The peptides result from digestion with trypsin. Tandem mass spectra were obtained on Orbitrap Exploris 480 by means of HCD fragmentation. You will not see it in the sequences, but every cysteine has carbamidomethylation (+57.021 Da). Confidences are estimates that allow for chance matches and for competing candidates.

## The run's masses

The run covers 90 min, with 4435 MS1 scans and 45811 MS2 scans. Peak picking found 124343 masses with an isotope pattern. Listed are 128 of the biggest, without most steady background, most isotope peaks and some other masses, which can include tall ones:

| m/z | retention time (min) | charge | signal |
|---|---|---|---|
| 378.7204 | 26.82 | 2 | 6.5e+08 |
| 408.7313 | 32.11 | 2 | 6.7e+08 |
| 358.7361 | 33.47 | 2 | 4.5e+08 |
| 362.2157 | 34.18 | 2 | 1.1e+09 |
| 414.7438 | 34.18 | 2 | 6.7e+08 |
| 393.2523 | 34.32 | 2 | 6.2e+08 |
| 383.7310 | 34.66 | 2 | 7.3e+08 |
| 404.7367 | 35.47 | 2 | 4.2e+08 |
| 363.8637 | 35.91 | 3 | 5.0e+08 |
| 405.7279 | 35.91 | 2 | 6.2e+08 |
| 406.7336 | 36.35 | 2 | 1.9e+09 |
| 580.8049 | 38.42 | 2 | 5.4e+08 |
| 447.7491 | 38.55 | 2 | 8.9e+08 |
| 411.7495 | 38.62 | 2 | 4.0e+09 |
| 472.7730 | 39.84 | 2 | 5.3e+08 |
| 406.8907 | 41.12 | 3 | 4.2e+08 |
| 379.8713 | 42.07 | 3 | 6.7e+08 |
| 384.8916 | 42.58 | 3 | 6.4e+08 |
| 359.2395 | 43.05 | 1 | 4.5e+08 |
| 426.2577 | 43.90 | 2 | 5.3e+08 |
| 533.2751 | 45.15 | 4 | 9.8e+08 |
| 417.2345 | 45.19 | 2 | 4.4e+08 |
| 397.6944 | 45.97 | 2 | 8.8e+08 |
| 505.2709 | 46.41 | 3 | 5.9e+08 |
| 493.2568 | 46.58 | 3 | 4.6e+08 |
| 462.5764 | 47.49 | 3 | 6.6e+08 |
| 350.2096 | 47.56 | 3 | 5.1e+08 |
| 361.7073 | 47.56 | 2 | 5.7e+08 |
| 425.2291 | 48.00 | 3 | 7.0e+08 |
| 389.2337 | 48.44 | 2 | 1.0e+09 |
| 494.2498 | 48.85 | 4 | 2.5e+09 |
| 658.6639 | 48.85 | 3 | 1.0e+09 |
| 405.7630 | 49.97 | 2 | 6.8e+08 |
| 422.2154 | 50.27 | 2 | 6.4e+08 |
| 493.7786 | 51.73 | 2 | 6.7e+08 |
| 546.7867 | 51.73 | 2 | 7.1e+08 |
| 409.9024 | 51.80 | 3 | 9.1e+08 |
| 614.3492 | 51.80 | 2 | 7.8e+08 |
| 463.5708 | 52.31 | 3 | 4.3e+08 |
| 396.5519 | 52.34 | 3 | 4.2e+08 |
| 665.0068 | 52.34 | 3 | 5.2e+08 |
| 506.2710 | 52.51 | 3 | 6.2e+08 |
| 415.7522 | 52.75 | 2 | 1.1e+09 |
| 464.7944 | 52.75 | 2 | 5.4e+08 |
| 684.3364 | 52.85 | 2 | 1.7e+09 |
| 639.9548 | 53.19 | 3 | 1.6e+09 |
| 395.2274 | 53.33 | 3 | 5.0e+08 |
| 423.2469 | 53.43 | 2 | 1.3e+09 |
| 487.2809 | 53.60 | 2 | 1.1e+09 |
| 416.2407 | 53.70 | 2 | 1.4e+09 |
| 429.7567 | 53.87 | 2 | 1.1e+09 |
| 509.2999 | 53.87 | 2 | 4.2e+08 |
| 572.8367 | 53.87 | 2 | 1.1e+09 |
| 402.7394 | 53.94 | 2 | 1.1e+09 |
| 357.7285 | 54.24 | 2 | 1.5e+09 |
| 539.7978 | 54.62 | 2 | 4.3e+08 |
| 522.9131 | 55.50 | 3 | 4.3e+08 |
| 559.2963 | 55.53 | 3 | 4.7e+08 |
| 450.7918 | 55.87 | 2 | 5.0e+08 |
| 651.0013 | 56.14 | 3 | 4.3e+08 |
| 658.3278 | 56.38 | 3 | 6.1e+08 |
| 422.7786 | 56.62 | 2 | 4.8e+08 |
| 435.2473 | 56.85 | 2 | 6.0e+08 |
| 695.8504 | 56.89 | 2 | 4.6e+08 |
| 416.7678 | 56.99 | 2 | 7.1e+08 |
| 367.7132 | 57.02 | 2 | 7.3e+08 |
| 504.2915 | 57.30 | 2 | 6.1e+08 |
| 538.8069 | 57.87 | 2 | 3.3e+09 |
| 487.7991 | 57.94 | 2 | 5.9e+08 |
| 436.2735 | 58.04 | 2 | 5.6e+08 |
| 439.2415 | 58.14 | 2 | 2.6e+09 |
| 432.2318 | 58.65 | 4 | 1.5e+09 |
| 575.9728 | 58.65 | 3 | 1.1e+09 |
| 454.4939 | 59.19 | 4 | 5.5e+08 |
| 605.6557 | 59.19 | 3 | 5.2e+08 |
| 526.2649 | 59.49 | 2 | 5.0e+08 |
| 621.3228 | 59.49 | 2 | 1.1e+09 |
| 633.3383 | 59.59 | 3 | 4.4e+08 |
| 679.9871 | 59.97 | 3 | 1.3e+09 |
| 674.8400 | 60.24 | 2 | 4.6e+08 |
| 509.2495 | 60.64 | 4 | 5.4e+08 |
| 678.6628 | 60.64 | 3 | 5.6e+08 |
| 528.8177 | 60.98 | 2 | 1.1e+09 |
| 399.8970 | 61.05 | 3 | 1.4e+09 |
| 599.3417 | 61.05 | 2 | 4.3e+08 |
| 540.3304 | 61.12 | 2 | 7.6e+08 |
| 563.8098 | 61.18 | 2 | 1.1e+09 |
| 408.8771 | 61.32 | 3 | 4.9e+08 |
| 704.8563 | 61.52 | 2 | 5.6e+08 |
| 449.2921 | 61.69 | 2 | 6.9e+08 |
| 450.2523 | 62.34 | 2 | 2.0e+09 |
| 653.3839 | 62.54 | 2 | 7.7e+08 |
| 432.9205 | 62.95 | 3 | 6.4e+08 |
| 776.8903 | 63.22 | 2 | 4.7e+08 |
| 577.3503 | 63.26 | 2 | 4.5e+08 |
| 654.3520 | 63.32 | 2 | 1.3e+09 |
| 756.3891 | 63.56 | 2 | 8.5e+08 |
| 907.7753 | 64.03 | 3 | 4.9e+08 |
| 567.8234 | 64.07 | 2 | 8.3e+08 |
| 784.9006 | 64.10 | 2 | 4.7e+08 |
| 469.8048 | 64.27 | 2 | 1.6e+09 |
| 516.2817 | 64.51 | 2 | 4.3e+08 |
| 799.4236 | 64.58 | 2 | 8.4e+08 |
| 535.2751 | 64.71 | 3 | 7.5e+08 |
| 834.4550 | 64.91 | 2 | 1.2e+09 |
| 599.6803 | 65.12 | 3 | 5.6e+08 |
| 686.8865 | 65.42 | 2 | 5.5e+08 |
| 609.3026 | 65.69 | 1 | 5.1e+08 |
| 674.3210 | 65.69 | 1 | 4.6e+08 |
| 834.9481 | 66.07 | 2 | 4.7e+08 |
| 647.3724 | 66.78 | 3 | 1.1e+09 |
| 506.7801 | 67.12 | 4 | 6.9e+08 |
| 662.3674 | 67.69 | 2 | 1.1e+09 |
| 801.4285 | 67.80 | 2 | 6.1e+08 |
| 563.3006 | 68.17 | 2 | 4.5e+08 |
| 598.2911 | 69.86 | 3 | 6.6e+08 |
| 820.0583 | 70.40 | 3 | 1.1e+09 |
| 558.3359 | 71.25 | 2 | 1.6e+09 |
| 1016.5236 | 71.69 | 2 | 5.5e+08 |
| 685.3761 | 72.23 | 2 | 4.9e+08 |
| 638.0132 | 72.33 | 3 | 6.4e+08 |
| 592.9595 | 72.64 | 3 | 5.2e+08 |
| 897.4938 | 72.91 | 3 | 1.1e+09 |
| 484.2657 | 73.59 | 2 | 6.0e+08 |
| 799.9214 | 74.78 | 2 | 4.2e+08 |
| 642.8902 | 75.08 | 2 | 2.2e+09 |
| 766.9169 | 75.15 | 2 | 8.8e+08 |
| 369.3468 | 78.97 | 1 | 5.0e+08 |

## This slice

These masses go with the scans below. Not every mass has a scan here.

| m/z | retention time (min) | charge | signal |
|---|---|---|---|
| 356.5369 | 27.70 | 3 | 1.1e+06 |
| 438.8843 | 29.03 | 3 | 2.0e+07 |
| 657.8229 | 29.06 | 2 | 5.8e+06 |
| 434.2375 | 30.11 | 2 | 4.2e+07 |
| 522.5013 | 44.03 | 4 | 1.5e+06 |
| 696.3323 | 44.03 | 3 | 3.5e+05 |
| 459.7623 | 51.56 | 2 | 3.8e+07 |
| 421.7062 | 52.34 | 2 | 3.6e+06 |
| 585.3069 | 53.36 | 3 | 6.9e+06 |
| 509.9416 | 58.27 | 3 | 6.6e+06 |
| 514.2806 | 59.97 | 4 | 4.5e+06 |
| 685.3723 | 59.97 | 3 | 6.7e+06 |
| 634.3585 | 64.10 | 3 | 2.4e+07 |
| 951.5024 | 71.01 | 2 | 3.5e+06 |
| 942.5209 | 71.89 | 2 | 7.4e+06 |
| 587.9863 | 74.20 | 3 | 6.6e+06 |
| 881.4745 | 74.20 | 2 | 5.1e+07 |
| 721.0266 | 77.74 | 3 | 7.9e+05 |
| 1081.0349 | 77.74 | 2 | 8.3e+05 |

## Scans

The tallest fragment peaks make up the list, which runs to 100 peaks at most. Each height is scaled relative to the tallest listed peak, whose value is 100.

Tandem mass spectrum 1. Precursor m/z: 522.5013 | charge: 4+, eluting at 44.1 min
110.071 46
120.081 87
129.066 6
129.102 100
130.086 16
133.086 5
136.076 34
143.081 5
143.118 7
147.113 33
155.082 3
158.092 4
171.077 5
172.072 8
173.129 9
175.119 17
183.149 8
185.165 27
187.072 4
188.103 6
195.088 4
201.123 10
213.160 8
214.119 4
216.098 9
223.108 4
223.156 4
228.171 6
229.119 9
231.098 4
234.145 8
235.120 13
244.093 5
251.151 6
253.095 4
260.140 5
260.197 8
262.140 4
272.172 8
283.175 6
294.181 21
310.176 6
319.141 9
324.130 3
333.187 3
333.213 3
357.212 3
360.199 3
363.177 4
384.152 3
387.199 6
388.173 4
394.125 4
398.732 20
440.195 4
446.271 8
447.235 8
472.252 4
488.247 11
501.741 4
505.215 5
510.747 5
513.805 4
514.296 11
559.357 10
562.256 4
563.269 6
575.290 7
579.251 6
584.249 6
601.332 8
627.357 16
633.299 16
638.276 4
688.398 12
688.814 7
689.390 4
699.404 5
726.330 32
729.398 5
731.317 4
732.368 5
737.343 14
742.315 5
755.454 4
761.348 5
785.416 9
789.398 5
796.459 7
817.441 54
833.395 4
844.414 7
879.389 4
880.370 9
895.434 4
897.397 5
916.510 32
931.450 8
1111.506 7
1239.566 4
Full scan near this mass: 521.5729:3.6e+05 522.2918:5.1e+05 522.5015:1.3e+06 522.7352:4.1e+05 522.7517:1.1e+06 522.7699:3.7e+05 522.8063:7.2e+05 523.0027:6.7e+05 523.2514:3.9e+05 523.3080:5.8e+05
Potential peptides: {"IVNTADPHQSEYVADHYK": 0.99}
Ions assigned:
110.071 H immonium
129.102 y1-H2O
130.086 y1-NH3
136.076 Y immonium
147.113 y1
185.165 a2
213.160 b2
310.176 y2
324.130 int(ADH)
363.177 int(PHQ)
447.235 y3
562.256 y4
579.251 int(PHQSE)
633.299 y5
688.814 y11 2+
732.368 y6
737.343 y12 2+
742.315 int(PHQSEY)
895.434 y7
1111.506 y9
1239.566 y10

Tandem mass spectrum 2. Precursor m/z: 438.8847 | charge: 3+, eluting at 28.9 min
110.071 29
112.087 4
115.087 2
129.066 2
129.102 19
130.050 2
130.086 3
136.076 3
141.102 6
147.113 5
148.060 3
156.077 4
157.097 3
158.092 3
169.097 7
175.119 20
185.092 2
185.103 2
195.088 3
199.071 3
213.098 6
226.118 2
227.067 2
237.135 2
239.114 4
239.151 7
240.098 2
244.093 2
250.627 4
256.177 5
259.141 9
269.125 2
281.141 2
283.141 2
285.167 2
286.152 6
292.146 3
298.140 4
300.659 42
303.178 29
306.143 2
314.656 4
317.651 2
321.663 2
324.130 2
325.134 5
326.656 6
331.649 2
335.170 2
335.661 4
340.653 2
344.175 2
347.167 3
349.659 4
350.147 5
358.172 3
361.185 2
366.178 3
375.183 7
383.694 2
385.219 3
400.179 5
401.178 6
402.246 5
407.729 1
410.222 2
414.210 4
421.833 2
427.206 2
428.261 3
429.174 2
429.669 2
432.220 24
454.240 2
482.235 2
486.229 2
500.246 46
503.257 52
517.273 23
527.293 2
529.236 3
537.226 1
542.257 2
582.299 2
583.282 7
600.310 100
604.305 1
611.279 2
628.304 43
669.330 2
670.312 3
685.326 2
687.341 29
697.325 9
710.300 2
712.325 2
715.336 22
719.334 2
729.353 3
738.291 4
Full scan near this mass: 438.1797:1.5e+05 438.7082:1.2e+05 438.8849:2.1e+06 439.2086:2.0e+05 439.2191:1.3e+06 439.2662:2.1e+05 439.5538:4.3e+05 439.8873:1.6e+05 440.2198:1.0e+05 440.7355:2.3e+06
Potential peptides: {"VREDQSPAEQR": 0.99}
Ions assigned:
112.087 R-NH3 immonium
141.102 int(PA-CO)
157.097 int(SP-CO)
158.092 y1-NH3
169.097 int(PA)
175.119 y1
185.092 int(SP)
239.151 b2-NH3
244.093 int(DQ)
250.627 b4 2+
256.177 b2
285.167 y2-H2O
286.152 y2-NH3
292.146 y5-NH3 2+
298.140 int(PAE)
300.659 y5 2+
303.178 y2
306.143 b5-NH3 2+
314.656 b5 2+
335.170 y6-H2O 2+
335.661 y6-NH3 2+
344.175 y6 2+
349.659 b6-NH3 2+
358.172 b6 2+
385.219 b3
401.178 int(RED)
414.210 y3-H2O
432.220 y3
482.235 b4-H2O
486.229 y4-NH3
500.246 b4
503.257 y4
529.236 int(REDQ)
582.299 y5-H2O
583.282 y5-NH3
600.310 y5
611.279 b5-NH3
628.304 b5
669.330 y6-H2O
670.312 y6-NH3
687.341 y6
697.325 b6-H2O
715.336 b6

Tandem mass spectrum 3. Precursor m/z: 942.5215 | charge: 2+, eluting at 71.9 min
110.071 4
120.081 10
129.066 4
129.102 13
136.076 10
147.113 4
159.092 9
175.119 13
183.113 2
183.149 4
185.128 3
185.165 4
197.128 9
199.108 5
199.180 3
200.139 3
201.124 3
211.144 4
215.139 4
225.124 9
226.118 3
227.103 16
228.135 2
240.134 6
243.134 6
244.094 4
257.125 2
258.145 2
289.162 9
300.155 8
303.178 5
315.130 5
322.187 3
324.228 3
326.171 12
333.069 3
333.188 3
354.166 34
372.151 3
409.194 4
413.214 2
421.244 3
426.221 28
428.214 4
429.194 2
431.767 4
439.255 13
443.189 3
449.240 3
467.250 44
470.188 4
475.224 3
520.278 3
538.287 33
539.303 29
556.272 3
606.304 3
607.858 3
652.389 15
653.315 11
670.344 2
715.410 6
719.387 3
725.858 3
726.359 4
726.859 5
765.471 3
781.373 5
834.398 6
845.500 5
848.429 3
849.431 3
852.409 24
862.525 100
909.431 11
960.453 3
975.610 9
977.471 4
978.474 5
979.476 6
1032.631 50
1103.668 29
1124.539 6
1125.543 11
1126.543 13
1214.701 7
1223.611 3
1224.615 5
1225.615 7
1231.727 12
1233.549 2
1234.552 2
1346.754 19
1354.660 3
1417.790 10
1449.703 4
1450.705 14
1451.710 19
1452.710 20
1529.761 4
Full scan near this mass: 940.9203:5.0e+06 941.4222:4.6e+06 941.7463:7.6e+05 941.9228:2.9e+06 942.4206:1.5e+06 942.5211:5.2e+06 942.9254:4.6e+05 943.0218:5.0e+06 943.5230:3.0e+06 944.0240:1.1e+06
Potential peptides: {"(-17.03)-QIELADQAGLPIIIHNR": 0.99}
Ions assigned:
110.071 H immonium
129.066 int(AG)
175.119 y1
183.149 int(LP-CO)
185.128 int(LA)
197.128 a2
211.144 int(LP)
215.139 int(IE-CO)
225.124 b2
243.134 int(IE)
244.094 int(DQ)
257.125 int(QAG)
289.162 y2
300.155 int(LAD)
315.130 int(ADQ)
324.228 int(LPI)
326.171 a3
354.166 b3
372.151 int(DQAG)
409.194 y3-NH3
426.221 y3
428.214 int(LADQ)
439.255 a4
449.240 b4-H2O
467.250 b4
520.278 b5-H2O
538.287 b5
539.303 y4
607.858 y11-NH3 2+
652.389 y5
653.315 b6
765.471 y6
781.373 b7
834.398 b8-H2O
845.500 y7-NH3
852.409 b8
862.525 y7
909.431 b9
975.610 y8
1032.631 y9
1103.668 y10
1214.701 y11-NH3
1231.727 y11
1346.754 y12
1417.790 y13

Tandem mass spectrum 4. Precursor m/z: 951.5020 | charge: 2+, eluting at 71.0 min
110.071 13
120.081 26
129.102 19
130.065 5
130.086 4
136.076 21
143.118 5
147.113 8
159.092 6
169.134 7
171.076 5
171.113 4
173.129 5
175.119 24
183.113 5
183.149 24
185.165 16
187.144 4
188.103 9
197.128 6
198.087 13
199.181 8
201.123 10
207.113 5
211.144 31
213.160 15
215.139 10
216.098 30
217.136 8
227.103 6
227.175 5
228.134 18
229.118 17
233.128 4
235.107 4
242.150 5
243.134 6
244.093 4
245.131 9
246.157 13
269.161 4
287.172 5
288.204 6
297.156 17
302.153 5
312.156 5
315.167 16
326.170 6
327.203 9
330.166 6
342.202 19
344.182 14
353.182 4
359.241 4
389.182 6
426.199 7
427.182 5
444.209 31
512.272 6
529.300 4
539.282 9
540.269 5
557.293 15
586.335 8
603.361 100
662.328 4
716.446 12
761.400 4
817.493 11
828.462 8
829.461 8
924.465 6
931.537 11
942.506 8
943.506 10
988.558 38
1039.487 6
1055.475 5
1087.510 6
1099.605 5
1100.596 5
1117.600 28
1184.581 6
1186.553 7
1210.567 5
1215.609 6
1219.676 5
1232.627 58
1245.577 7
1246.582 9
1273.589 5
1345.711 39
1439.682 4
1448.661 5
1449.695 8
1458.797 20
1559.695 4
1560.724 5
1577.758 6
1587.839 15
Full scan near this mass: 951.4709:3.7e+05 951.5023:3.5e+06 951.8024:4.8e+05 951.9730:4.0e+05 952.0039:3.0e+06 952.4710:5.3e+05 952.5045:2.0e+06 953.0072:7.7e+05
Potential peptides: {"NTVELLDEGNTIPFIAR": 0.99}
Ions assigned:
120.081 F immonium
173.129 int(TV-CO)
175.119 y1
183.113 int(TV-H2O)
183.149 int(IP-CO)
187.144 int(TI-CO)
188.103 a2
197.128 int(TI-H2O)
198.087 b2-H2O
199.181 int(LL-CO)
201.123 int(TV)
211.144 int(IP)
215.139 int(TI)
216.098 b2
227.175 int(LL)
229.118 int(VE)
243.134 int(EL)
245.131 int(PF)
246.157 y2
287.172 a3
297.156 b3-H2O
312.156 int(TVE-H2O)
315.167 b3
330.166 int(TVE)
342.202 int(VEL)
359.241 y3
426.199 b4-H2O
427.182 b4-NH3
444.209 b4
529.300 a5
539.282 b5-H2O
540.269 b5-NH3
557.293 b5
586.335 y5-NH3
603.361 y5
716.446 y6
817.493 y7
931.537 y8
942.506 parent-H2O 2+
988.558 y9
1117.600 y10
1186.553 b11
1215.609 y11-NH3
1232.627 y11
1345.711 y12
1458.797 y13
1587.839 y14

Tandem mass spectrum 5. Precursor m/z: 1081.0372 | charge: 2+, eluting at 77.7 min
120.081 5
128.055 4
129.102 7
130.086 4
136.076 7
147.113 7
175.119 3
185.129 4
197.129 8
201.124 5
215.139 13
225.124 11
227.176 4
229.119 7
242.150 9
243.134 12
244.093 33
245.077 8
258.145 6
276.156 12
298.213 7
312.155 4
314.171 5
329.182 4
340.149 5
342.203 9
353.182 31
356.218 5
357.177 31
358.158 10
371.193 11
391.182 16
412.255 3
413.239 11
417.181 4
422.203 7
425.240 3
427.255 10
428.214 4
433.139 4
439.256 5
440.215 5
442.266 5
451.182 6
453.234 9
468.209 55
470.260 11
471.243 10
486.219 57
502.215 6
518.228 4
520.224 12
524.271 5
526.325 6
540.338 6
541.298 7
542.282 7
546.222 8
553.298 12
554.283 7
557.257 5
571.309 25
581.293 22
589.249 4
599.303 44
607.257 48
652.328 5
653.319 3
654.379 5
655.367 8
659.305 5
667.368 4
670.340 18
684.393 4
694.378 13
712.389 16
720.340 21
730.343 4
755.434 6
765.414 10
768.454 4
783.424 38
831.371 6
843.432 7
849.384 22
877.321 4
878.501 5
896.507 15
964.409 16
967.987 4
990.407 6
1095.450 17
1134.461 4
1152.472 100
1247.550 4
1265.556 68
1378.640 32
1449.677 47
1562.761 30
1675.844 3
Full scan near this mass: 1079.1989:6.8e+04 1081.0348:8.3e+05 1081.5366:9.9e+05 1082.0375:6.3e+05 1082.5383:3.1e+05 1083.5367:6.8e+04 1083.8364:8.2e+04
Potential peptides: {"ELQDIIAILGMDELSEDEK": 0.99}
Ions assigned:
129.102 y1-H2O
130.086 y1-NH3
147.113 y1
185.129 int(IA)
201.124 int(LS)
215.139 a2
225.124 b2-H2O
227.176 int(II)
229.119 int(DI)
242.150 int(LQ)
243.134 b2
244.093 int(QD)
245.077 int(DE)
258.145 y2-H2O
276.156 y2
298.213 int(IIA)
340.149 int(DEL-H2O)
342.203 int(DII)
353.182 b3-H2O
357.177 int(LQD)
358.158 int(DEL)
371.193 b3
391.182 y3
413.239 int(DIIA)
417.181 int(LGMD)
433.139 int(GMDE)
468.209 b4-H2O
470.260 int(LQDI)
486.219 b4
502.215 y4-H2O
520.224 y4
571.309 a5
581.293 b5-H2O
589.249 y5-H2O
599.303 b5
607.257 y5
684.393 a6
694.378 b6-H2O
712.389 b6
720.340 y6
755.434 a7
765.414 b7-H2O
783.424 b7
831.371 y7-H2O
849.384 y7
878.501 b8-H2O
896.507 b8
964.409 y8
1095.450 y9
1134.461 y10-H2O
1152.472 y10
1247.550 y11-H2O
1265.556 y11
1378.640 y12
1449.677 y13
1562.761 y14
1675.844 y15

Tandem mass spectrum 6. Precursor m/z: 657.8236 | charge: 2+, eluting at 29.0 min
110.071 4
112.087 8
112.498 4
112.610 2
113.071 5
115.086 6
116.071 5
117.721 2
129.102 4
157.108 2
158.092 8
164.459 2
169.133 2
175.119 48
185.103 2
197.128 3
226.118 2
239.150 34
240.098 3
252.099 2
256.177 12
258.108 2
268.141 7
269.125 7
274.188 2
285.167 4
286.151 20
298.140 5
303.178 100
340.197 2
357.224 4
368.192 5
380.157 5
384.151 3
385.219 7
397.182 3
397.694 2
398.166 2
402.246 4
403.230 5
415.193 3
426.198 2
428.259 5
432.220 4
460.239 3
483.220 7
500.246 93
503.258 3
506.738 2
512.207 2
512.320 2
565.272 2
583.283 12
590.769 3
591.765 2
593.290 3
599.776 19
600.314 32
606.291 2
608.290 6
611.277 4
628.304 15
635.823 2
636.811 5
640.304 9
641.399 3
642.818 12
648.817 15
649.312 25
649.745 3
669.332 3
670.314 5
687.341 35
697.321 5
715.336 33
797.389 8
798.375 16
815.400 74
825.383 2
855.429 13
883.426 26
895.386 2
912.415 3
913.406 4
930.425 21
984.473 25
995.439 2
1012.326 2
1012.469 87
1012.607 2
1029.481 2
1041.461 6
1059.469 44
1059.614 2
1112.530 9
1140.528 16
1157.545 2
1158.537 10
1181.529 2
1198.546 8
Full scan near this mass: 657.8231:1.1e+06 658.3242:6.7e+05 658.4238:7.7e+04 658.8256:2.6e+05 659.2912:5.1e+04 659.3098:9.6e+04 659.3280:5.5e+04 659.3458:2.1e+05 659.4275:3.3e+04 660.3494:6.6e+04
The same neutral mass as scan 2, in a different charge state and at about the same time. Shared peaks include scan 2's b5, b6, y1, y2, y3, y4, y5 and y6.
Potential peptides: {"VREDQSPAEQR": 0.99}
Ions assigned:
112.087 R-NH3 immonium
157.108 y1-H2O
158.092 y1-NH3
175.119 y1
239.150 b2-NH3
240.098 int(EQ-H2O)
256.177 b2
258.108 int(EQ)
285.167 y2-H2O
286.151 y2-NH3
298.140 int(PAE)
303.178 y2
357.224 a3
368.192 b3-NH3
385.219 b3
397.694 b7-H2O 2+
415.193 y3-NH3
426.198 int(PAEQ)
432.220 y3
483.220 b4-NH3
500.246 b4
503.258 y4
506.738 b9 2+
583.283 y5-NH3
599.776 y10-NH3 2+
600.314 y5
608.290 y10 2+
611.277 b5-NH3
628.304 b5
648.817 parent-H2O 2+
649.312 parent-NH3 2+
669.332 y6-H2O
670.314 y6-NH3
687.341 y6
697.321 b6-H2O
715.336 b6
797.389 y7-H2O
798.375 y7-NH3
815.400 y7
855.429 a8
883.426 b8
912.415 y8-H2O
913.406 y8-NH3
930.425 y8
984.473 a9
995.439 b9-NH3
1012.469 b9
1041.461 y9-H2O
1059.469 y9
1112.530 a10
1140.528 b10
1198.546 y10-NH3

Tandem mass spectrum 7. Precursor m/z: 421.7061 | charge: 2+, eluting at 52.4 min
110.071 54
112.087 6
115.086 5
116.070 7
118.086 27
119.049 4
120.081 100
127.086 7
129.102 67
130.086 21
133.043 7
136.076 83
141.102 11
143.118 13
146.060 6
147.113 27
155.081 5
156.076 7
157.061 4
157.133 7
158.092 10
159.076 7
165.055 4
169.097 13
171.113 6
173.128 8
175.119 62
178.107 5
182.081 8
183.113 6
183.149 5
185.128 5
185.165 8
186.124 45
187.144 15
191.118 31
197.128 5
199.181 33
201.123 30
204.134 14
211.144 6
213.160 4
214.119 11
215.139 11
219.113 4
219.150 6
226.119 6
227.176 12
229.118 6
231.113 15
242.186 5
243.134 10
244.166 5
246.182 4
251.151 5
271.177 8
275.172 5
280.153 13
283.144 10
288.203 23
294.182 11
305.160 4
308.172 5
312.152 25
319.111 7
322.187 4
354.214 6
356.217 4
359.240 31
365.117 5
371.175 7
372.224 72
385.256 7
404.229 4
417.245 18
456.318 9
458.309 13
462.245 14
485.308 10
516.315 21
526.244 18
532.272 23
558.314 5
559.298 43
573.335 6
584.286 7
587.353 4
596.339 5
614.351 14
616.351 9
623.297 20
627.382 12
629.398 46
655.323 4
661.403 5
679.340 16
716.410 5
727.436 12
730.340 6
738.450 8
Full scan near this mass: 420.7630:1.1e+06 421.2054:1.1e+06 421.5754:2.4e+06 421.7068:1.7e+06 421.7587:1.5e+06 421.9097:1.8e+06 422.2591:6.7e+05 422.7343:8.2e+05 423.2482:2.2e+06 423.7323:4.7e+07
Potential peptides: unassigned

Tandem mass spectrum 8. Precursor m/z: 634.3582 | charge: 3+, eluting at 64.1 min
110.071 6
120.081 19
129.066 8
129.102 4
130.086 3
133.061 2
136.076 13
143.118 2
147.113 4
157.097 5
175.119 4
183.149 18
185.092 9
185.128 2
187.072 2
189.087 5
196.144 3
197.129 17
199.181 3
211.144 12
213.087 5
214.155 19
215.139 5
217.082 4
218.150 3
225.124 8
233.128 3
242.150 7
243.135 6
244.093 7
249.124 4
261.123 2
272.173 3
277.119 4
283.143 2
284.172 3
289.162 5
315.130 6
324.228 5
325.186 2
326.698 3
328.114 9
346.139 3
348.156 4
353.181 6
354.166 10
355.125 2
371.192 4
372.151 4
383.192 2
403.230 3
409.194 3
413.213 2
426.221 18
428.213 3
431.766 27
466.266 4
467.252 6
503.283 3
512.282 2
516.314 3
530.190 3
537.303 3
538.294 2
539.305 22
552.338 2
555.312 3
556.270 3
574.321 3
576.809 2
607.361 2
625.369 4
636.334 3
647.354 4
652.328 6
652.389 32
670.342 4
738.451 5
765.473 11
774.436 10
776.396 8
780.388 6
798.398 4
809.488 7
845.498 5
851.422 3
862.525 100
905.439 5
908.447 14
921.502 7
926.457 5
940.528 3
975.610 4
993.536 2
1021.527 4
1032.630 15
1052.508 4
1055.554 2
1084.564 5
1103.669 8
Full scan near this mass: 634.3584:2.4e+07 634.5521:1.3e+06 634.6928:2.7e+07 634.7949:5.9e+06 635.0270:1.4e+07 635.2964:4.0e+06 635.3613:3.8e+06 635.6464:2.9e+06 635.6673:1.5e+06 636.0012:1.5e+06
Relative to scan 3, the neutral mass is about 17.02 Da heavier. Shared peaks include that scan's y3, y4, y5, y6, y7, y8, y9 and y10. Moved by the same mass: scan 3's b2 to 242.150, b3 to 371.192, b5 to 555.312, b6 to 670.342, b7 to 798.398.
Potential peptides: {"QIELADQAGLPIIIHNR": 0.99}
Ions assigned:
110.071 H immonium
129.066 int(AG)
175.119 y1
183.149 int(LP-CO)
185.128 int(LA)
187.072 int(AD)
211.144 int(LP)
214.155 a2
215.139 int(IE-CO)
225.124 b2-NH3
242.150 b2
243.135 int(IE)
244.093 int(DQ)
289.162 y2
315.130 int(ADQ)
324.228 int(LPI)
326.698 y5 2+
353.181 b3-H2O
354.166 b3-NH3
371.192 b3
372.151 int(DQAG)
409.194 y3-NH3
426.221 y3
428.213 int(LADQ)
431.766 y7 2+
466.266 b4-H2O
467.252 b4-NH3
537.303 b5-H2O
539.305 y4
552.338 y10 2+
555.312 b5
652.328 b6-H2O
652.389 y5
670.342 b6
765.473 y6
780.388 b7-H2O
798.398 b7
845.498 y7-NH3
851.422 b8-H2O
862.525 y7
908.447 b9-H2O
926.457 b9
975.610 y8
1021.527 b10-H2O
1032.630 y9
1103.669 y10

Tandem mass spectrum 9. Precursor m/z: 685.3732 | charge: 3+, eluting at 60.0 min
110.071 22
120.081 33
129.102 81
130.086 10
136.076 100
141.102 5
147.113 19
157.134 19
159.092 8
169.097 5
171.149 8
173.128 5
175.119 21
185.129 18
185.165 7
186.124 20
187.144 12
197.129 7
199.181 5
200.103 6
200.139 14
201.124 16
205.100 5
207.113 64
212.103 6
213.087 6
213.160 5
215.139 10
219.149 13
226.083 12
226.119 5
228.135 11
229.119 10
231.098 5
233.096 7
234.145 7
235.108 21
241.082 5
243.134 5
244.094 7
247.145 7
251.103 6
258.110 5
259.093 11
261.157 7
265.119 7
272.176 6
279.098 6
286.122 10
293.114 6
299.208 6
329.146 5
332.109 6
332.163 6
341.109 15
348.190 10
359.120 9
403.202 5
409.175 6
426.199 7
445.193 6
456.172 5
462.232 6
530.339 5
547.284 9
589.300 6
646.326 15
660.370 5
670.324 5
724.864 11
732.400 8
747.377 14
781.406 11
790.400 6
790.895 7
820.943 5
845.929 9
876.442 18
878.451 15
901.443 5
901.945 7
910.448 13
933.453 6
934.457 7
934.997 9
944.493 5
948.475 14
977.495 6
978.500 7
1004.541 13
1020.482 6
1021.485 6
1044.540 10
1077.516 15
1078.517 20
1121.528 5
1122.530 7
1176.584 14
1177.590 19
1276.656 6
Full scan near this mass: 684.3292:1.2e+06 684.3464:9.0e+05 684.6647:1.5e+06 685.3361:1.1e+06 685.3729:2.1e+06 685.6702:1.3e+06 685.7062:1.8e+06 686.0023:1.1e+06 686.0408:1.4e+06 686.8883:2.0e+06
Potential peptides: {"GKIDTINRLFGYTISNNK": 0.85}
Ions assigned:
120.081 F immonium
129.102 y1-H2O
130.086 y1-NH3
136.076 Y immonium
141.102 b3-H2O 2+
147.113 y1
169.097 b2-NH3
186.124 b2
261.157 y2
299.208 b3
462.232 y4
820.943 y14 2+
878.451 y15 2+
934.997 y16 2+

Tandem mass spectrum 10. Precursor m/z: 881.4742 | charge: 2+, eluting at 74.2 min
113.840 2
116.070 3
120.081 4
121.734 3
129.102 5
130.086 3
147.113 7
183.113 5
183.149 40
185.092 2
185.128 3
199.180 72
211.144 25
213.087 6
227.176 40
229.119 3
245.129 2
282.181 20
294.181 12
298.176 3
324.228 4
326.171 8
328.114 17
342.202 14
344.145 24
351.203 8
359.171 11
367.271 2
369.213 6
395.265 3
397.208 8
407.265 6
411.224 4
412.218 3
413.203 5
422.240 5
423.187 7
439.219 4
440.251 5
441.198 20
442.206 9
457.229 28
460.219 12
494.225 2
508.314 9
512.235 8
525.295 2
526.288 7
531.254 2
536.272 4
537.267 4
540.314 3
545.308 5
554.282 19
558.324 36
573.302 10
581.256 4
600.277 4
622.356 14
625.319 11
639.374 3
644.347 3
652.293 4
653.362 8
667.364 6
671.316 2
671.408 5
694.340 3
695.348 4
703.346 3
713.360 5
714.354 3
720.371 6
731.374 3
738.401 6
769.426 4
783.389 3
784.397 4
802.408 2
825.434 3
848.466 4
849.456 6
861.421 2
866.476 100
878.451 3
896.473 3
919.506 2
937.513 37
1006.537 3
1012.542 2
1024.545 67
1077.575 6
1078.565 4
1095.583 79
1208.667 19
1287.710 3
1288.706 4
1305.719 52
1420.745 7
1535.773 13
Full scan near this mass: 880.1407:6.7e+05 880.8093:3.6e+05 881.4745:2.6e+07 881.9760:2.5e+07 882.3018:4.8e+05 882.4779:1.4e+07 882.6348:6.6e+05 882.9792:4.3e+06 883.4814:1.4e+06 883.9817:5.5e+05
Potential peptides: {"ILDDPIASAPFNTLFK": 0.99}
Ions assigned:
120.081 F immonium
129.102 y1-H2O
130.086 y1-NH3
147.113 y1
183.149 int(PI-CO)
185.092 int(DP-CO)
185.128 int(IA)
199.180 a2
211.144 int(PI)
213.087 int(DP)
227.176 b2
229.119 int(LD)
245.129 int(PF)
282.181 int(PIA)
294.181 y2
326.171 int(DPI)
328.114 int(DDP)
342.202 b3
344.145 int(LDD)
359.171 int(PFN)
369.213 int(PIAS)
397.208 int(DPIA)
407.265 y3
439.219 b4-H2O
440.251 int(PIASA)
441.198 int(LDDP)
457.229 b4
460.219 int(PFNT)
508.314 y4
526.288 a5
536.272 b5-H2O
554.282 b5
573.302 int(PFNTL)
622.356 y5
639.374 a6
653.362 y12 2+
667.364 b6
720.371 int(PFNTLF)
738.401 b7
769.426 y6
825.434 b8
848.466 y7-H2O
849.456 y7-NH3
866.476 y7
896.473 b9
919.506 y8-H2O
937.513 y8
1006.537 y9-H2O
1024.545 y9
1077.575 y10-H2O
1078.565 y10-NH3
1095.583 y10
1208.667 y11
1287.710 y12-H2O
1288.706 y12-H2O 13C
1305.719 y12
1420.745 y13
1535.773 y14

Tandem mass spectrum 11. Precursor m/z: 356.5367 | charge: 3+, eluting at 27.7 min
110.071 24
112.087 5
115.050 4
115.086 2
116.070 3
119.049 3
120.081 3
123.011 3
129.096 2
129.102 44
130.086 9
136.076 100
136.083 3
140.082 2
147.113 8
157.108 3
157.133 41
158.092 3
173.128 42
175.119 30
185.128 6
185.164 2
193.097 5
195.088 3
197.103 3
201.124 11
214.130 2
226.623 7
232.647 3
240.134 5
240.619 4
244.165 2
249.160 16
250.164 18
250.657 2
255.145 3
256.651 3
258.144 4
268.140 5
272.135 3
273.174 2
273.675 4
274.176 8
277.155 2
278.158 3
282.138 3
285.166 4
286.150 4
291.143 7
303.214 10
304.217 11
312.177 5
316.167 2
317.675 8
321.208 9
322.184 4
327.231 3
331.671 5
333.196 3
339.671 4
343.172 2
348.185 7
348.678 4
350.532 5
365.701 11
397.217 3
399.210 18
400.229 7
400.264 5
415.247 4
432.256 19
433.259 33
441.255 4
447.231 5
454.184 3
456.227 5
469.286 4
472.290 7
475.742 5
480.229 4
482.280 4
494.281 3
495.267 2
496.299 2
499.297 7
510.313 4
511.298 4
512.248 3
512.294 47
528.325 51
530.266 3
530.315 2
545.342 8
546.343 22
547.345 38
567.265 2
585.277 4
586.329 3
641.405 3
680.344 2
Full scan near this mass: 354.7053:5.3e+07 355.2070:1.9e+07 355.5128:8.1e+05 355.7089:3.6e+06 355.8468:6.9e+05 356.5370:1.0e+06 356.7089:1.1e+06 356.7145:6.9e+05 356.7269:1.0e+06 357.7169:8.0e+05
Potential peptides: {"REGHTVIQK": 0.70}
Ions assigned:
110.071 H immonium
112.087 R-NH3 immonium
129.102 y1-H2O
130.086 y1-NH3
147.113 y1
240.619 b4 2+
244.165 y4 2+
258.144 y2-NH3
268.140 b2-H2O
282.138 b5-H2O 2+
286.150 b2
291.143 b5 2+
331.671 b6-H2O 2+
343.172 b3
350.532 parent-H2O 3+
397.217 b7 2+
480.229 b4
680.344 b6

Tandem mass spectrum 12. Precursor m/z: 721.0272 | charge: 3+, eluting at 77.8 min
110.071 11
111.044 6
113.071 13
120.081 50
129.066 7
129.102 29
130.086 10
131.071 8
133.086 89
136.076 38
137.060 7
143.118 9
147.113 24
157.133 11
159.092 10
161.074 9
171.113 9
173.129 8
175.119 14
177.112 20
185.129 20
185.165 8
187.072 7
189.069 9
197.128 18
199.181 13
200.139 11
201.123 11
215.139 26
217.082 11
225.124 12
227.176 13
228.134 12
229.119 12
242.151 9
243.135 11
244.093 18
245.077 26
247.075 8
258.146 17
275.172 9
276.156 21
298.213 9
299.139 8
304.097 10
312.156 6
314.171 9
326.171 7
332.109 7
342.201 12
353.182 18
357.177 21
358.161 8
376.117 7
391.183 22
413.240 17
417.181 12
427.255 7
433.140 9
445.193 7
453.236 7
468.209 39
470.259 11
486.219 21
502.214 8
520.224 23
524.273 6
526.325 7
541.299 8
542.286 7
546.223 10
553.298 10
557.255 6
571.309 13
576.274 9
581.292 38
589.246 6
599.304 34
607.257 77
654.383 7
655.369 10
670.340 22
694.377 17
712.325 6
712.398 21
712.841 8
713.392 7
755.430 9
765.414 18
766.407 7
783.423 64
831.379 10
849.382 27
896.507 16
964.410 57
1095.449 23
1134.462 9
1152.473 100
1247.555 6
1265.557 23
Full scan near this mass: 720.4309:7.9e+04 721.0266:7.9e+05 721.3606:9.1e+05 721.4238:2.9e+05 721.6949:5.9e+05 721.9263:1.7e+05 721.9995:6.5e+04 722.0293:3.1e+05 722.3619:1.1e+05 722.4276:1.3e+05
The same neutral mass as scan 5, at another charge and at about the same time. Recurring here: scan 5's y3, y4, y5, y7, y8, y9, y10 and y11.
Potential peptides: {"ELQDIIAILGMDELSEDEK": 0.99}
Ions assigned:
129.102 y1-H2O
130.086 y1-NH3
143.118 int(LG-CO)
147.113 y1
157.133 int(IA-CO)
161.074 int(GM-CO)
171.113 int(LG)
173.129 int(LS-CO)
185.129 int(IA)
189.069 int(GM)
199.181 int(II-CO)
201.123 int(LS)
215.139 a2
217.082 int(SE)
225.124 b2-H2O
227.176 int(II)
229.119 int(DI)
242.151 int(LQ)
243.135 b2
244.093 int(QD)
245.077 int(DE)
247.075 int(MD)
258.146 y2-H2O
276.156 y2
298.213 int(IIA)
304.097 int(GMD)
332.109 int(SED)
342.201 int(DII)
353.182 b3-H2O
357.177 int(LQD)
358.161 int(DEL)
376.117 int(MDE)
391.183 y3
413.240 int(DIIA)
417.181 int(LGMD)
433.140 int(GMDE)
445.193 int(DELS)
468.209 b4-H2O
470.259 int(LQDI)
486.219 b4
502.214 y4-H2O
520.224 y4
571.309 a5
581.292 b5-H2O
589.246 y5-H2O
599.304 b5
607.257 y5
694.377 b6-H2O
755.430 a7
765.414 b7-H2O
783.423 b7
831.379 y7-H2O
849.382 y7
896.507 b8
964.410 y8
1095.449 y9
1134.462 y10-H2O
1152.473 y10
1247.555 y11-H2O
1265.557 y11

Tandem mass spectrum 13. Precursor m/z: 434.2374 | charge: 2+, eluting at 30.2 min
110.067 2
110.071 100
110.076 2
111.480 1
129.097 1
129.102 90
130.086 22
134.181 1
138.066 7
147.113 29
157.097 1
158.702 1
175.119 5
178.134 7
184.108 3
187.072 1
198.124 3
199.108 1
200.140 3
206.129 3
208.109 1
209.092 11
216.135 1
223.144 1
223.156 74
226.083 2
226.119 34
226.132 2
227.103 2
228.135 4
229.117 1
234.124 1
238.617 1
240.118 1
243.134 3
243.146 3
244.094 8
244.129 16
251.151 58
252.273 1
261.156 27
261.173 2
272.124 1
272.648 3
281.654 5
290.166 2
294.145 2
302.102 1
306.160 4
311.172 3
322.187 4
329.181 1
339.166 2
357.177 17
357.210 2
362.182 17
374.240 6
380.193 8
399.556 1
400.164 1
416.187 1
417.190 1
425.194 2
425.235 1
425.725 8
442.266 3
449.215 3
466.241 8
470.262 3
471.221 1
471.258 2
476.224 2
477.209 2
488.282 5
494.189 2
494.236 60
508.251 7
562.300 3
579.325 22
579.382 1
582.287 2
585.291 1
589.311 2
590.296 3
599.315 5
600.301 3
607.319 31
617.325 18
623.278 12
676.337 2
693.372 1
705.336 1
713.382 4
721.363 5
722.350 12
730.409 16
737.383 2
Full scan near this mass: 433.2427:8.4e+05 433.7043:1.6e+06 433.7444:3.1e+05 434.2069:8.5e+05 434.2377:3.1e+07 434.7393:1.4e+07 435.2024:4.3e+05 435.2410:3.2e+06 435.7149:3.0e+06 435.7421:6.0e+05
Potential peptides: {"HIENINK": 0.99}
Ions assigned:
110.071 H immonium
129.102 y1-H2O
130.086 y1-NH3
147.113 y1
200.140 int(NI-CO)
223.156 a2
226.083 int(EN-H2O)
228.135 int(NI)
238.617 b4-H2O 2+
243.134 int(IE)
243.146 y2-H2O
244.094 int(EN)
244.129 y2-NH3
251.151 b2
261.156 y2
339.166 int(IEN-H2O)
357.177 int(IEN)
357.210 y3-NH3
362.182 b3-H2O
374.240 y3
380.193 b3
425.235 parent-H2O 2+
425.725 parent-NH3 2+
466.241 a4
470.262 int(IENI)
471.221 int(ENIN)
471.258 y4-NH3
476.224 b4-H2O
477.209 b4-NH3
488.282 y4
494.236 b4
579.325 a5
589.311 b5-H2O
590.296 b5-NH3
599.315 y5-H2O
600.301 y5-NH3
607.319 b5
617.325 y5
693.372 a6
713.382 y6-NH3
721.363 b6
730.409 y6

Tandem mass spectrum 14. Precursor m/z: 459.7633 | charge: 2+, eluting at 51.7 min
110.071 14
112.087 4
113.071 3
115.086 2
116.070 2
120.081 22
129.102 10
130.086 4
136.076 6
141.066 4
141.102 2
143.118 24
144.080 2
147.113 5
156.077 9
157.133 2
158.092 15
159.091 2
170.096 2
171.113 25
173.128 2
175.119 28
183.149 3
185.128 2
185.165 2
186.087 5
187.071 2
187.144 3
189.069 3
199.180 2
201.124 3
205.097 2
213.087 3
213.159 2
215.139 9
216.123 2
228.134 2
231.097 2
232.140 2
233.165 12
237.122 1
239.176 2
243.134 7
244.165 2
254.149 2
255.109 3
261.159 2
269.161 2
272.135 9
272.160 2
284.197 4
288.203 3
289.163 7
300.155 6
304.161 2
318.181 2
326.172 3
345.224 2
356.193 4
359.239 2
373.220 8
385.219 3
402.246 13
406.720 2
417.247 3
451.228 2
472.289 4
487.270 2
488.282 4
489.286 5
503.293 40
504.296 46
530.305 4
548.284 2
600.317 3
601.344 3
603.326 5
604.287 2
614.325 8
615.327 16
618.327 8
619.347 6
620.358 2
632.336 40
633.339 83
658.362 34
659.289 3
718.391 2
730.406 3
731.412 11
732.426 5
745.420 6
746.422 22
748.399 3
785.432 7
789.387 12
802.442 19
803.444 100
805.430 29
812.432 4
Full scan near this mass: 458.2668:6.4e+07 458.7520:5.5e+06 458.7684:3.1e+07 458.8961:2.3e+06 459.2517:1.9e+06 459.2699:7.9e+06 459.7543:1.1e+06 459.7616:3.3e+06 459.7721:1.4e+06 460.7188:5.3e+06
Potential peptides: {"IFGAQGIGR": 0.98}
Ions assigned:
112.087 R-NH3 immonium
120.081 F immonium
158.092 y1-NH3
175.119 y1
232.140 y2
233.165 a2
261.159 b2
318.181 b3
345.224 y3
385.219 y4-NH3
402.246 y4
530.305 y5
601.344 y6
658.362 y7
805.430 y8

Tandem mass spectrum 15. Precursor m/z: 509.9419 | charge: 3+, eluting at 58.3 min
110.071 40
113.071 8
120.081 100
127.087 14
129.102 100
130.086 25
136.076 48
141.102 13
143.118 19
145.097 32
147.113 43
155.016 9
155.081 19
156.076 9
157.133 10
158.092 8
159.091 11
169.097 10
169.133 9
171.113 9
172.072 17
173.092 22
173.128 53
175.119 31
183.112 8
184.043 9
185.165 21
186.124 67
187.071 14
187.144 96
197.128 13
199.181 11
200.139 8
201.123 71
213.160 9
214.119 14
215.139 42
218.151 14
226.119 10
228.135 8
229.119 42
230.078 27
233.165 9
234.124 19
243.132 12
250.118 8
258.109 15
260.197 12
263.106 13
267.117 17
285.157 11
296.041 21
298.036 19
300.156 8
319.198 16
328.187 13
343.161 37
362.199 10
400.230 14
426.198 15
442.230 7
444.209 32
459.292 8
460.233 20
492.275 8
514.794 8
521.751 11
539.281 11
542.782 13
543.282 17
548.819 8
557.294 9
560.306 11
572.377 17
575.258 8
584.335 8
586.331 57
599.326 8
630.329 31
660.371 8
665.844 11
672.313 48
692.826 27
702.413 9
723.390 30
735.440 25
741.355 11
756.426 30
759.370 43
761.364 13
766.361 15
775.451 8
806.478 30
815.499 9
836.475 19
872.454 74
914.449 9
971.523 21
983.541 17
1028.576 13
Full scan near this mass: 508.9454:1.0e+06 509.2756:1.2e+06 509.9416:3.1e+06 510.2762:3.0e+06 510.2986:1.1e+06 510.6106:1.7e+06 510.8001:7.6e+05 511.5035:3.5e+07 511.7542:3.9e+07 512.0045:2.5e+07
Potential peptides: no reliable match

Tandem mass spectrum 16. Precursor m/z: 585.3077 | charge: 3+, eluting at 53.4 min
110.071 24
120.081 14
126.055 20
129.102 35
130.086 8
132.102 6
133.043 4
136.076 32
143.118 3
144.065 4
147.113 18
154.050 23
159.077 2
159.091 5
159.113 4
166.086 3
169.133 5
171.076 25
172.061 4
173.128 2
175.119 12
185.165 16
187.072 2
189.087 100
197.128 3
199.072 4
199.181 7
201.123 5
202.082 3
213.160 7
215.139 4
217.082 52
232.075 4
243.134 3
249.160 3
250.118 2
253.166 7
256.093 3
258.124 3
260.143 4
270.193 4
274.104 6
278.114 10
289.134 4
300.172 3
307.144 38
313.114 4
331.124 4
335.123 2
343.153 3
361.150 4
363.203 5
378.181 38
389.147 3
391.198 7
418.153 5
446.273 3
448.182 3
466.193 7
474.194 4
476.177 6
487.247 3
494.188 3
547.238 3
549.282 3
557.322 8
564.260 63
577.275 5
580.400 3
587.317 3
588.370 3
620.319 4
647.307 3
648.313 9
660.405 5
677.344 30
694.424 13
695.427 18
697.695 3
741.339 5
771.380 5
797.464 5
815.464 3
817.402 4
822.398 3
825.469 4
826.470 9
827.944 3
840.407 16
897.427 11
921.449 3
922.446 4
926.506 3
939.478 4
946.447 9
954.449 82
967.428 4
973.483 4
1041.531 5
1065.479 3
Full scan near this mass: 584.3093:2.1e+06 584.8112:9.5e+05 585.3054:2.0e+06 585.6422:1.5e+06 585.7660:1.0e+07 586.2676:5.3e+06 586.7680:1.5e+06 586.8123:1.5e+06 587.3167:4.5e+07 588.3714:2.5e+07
Potential peptides: {"IVASNDLDEHTISAIR": 0.90}
Ions assigned:
110.071 H immonium
175.119 y1
185.165 a2
213.160 b2
270.193 y2-H2O
446.273 y4
660.405 y6
771.380 y14 2+
797.464 y7
926.506 y8
1041.531 y9
Probable co-eluting peptide: SEGGYIWACK [z=2] - y1 147.113, b2 217.082, b3 274.104, y2 307.144, b4 331.124, y3 378.181, b5 494.188, y4 564.260, y5 677.344, y6 840.407, y7 897.427, y8 954.449

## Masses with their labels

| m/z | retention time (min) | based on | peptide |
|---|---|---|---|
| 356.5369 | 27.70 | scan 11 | REGHTVIQK (uncertain) |
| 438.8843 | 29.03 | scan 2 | VREDQSPAEQR |
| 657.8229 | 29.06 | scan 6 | VREDQSPAEQR |
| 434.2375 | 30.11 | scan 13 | HIENINK |
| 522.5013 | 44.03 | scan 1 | IVNTADPHQSEYVADHYK |
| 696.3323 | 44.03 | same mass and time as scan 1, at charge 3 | IVNTADPHQSEYVADHYK |
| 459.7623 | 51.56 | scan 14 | IFGAQGIGR |
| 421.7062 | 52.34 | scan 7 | unassigned |
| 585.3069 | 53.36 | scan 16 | IVASNDLDEHTISAIR |
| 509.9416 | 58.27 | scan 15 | unassigned |
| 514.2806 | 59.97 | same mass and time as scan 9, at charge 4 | GKIDTINRLFGYTISNNK |
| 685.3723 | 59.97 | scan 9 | GKIDTINRLFGYTISNNK |
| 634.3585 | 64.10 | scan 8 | QIELADQAGLPIIIHNR |
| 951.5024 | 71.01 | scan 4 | NTVELLDEGNTIPFIAR |
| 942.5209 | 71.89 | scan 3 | (-17.03)-QIELADQAGLPIIIHNR |
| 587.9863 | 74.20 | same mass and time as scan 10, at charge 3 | ILDDPIASAPFNTLFK |
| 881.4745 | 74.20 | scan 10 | ILDDPIASAPFNTLFK |
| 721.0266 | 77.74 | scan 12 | ELQDIIAILGMDELSEDEK |
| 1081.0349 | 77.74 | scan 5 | ELQDIIAILGMDELSEDEK |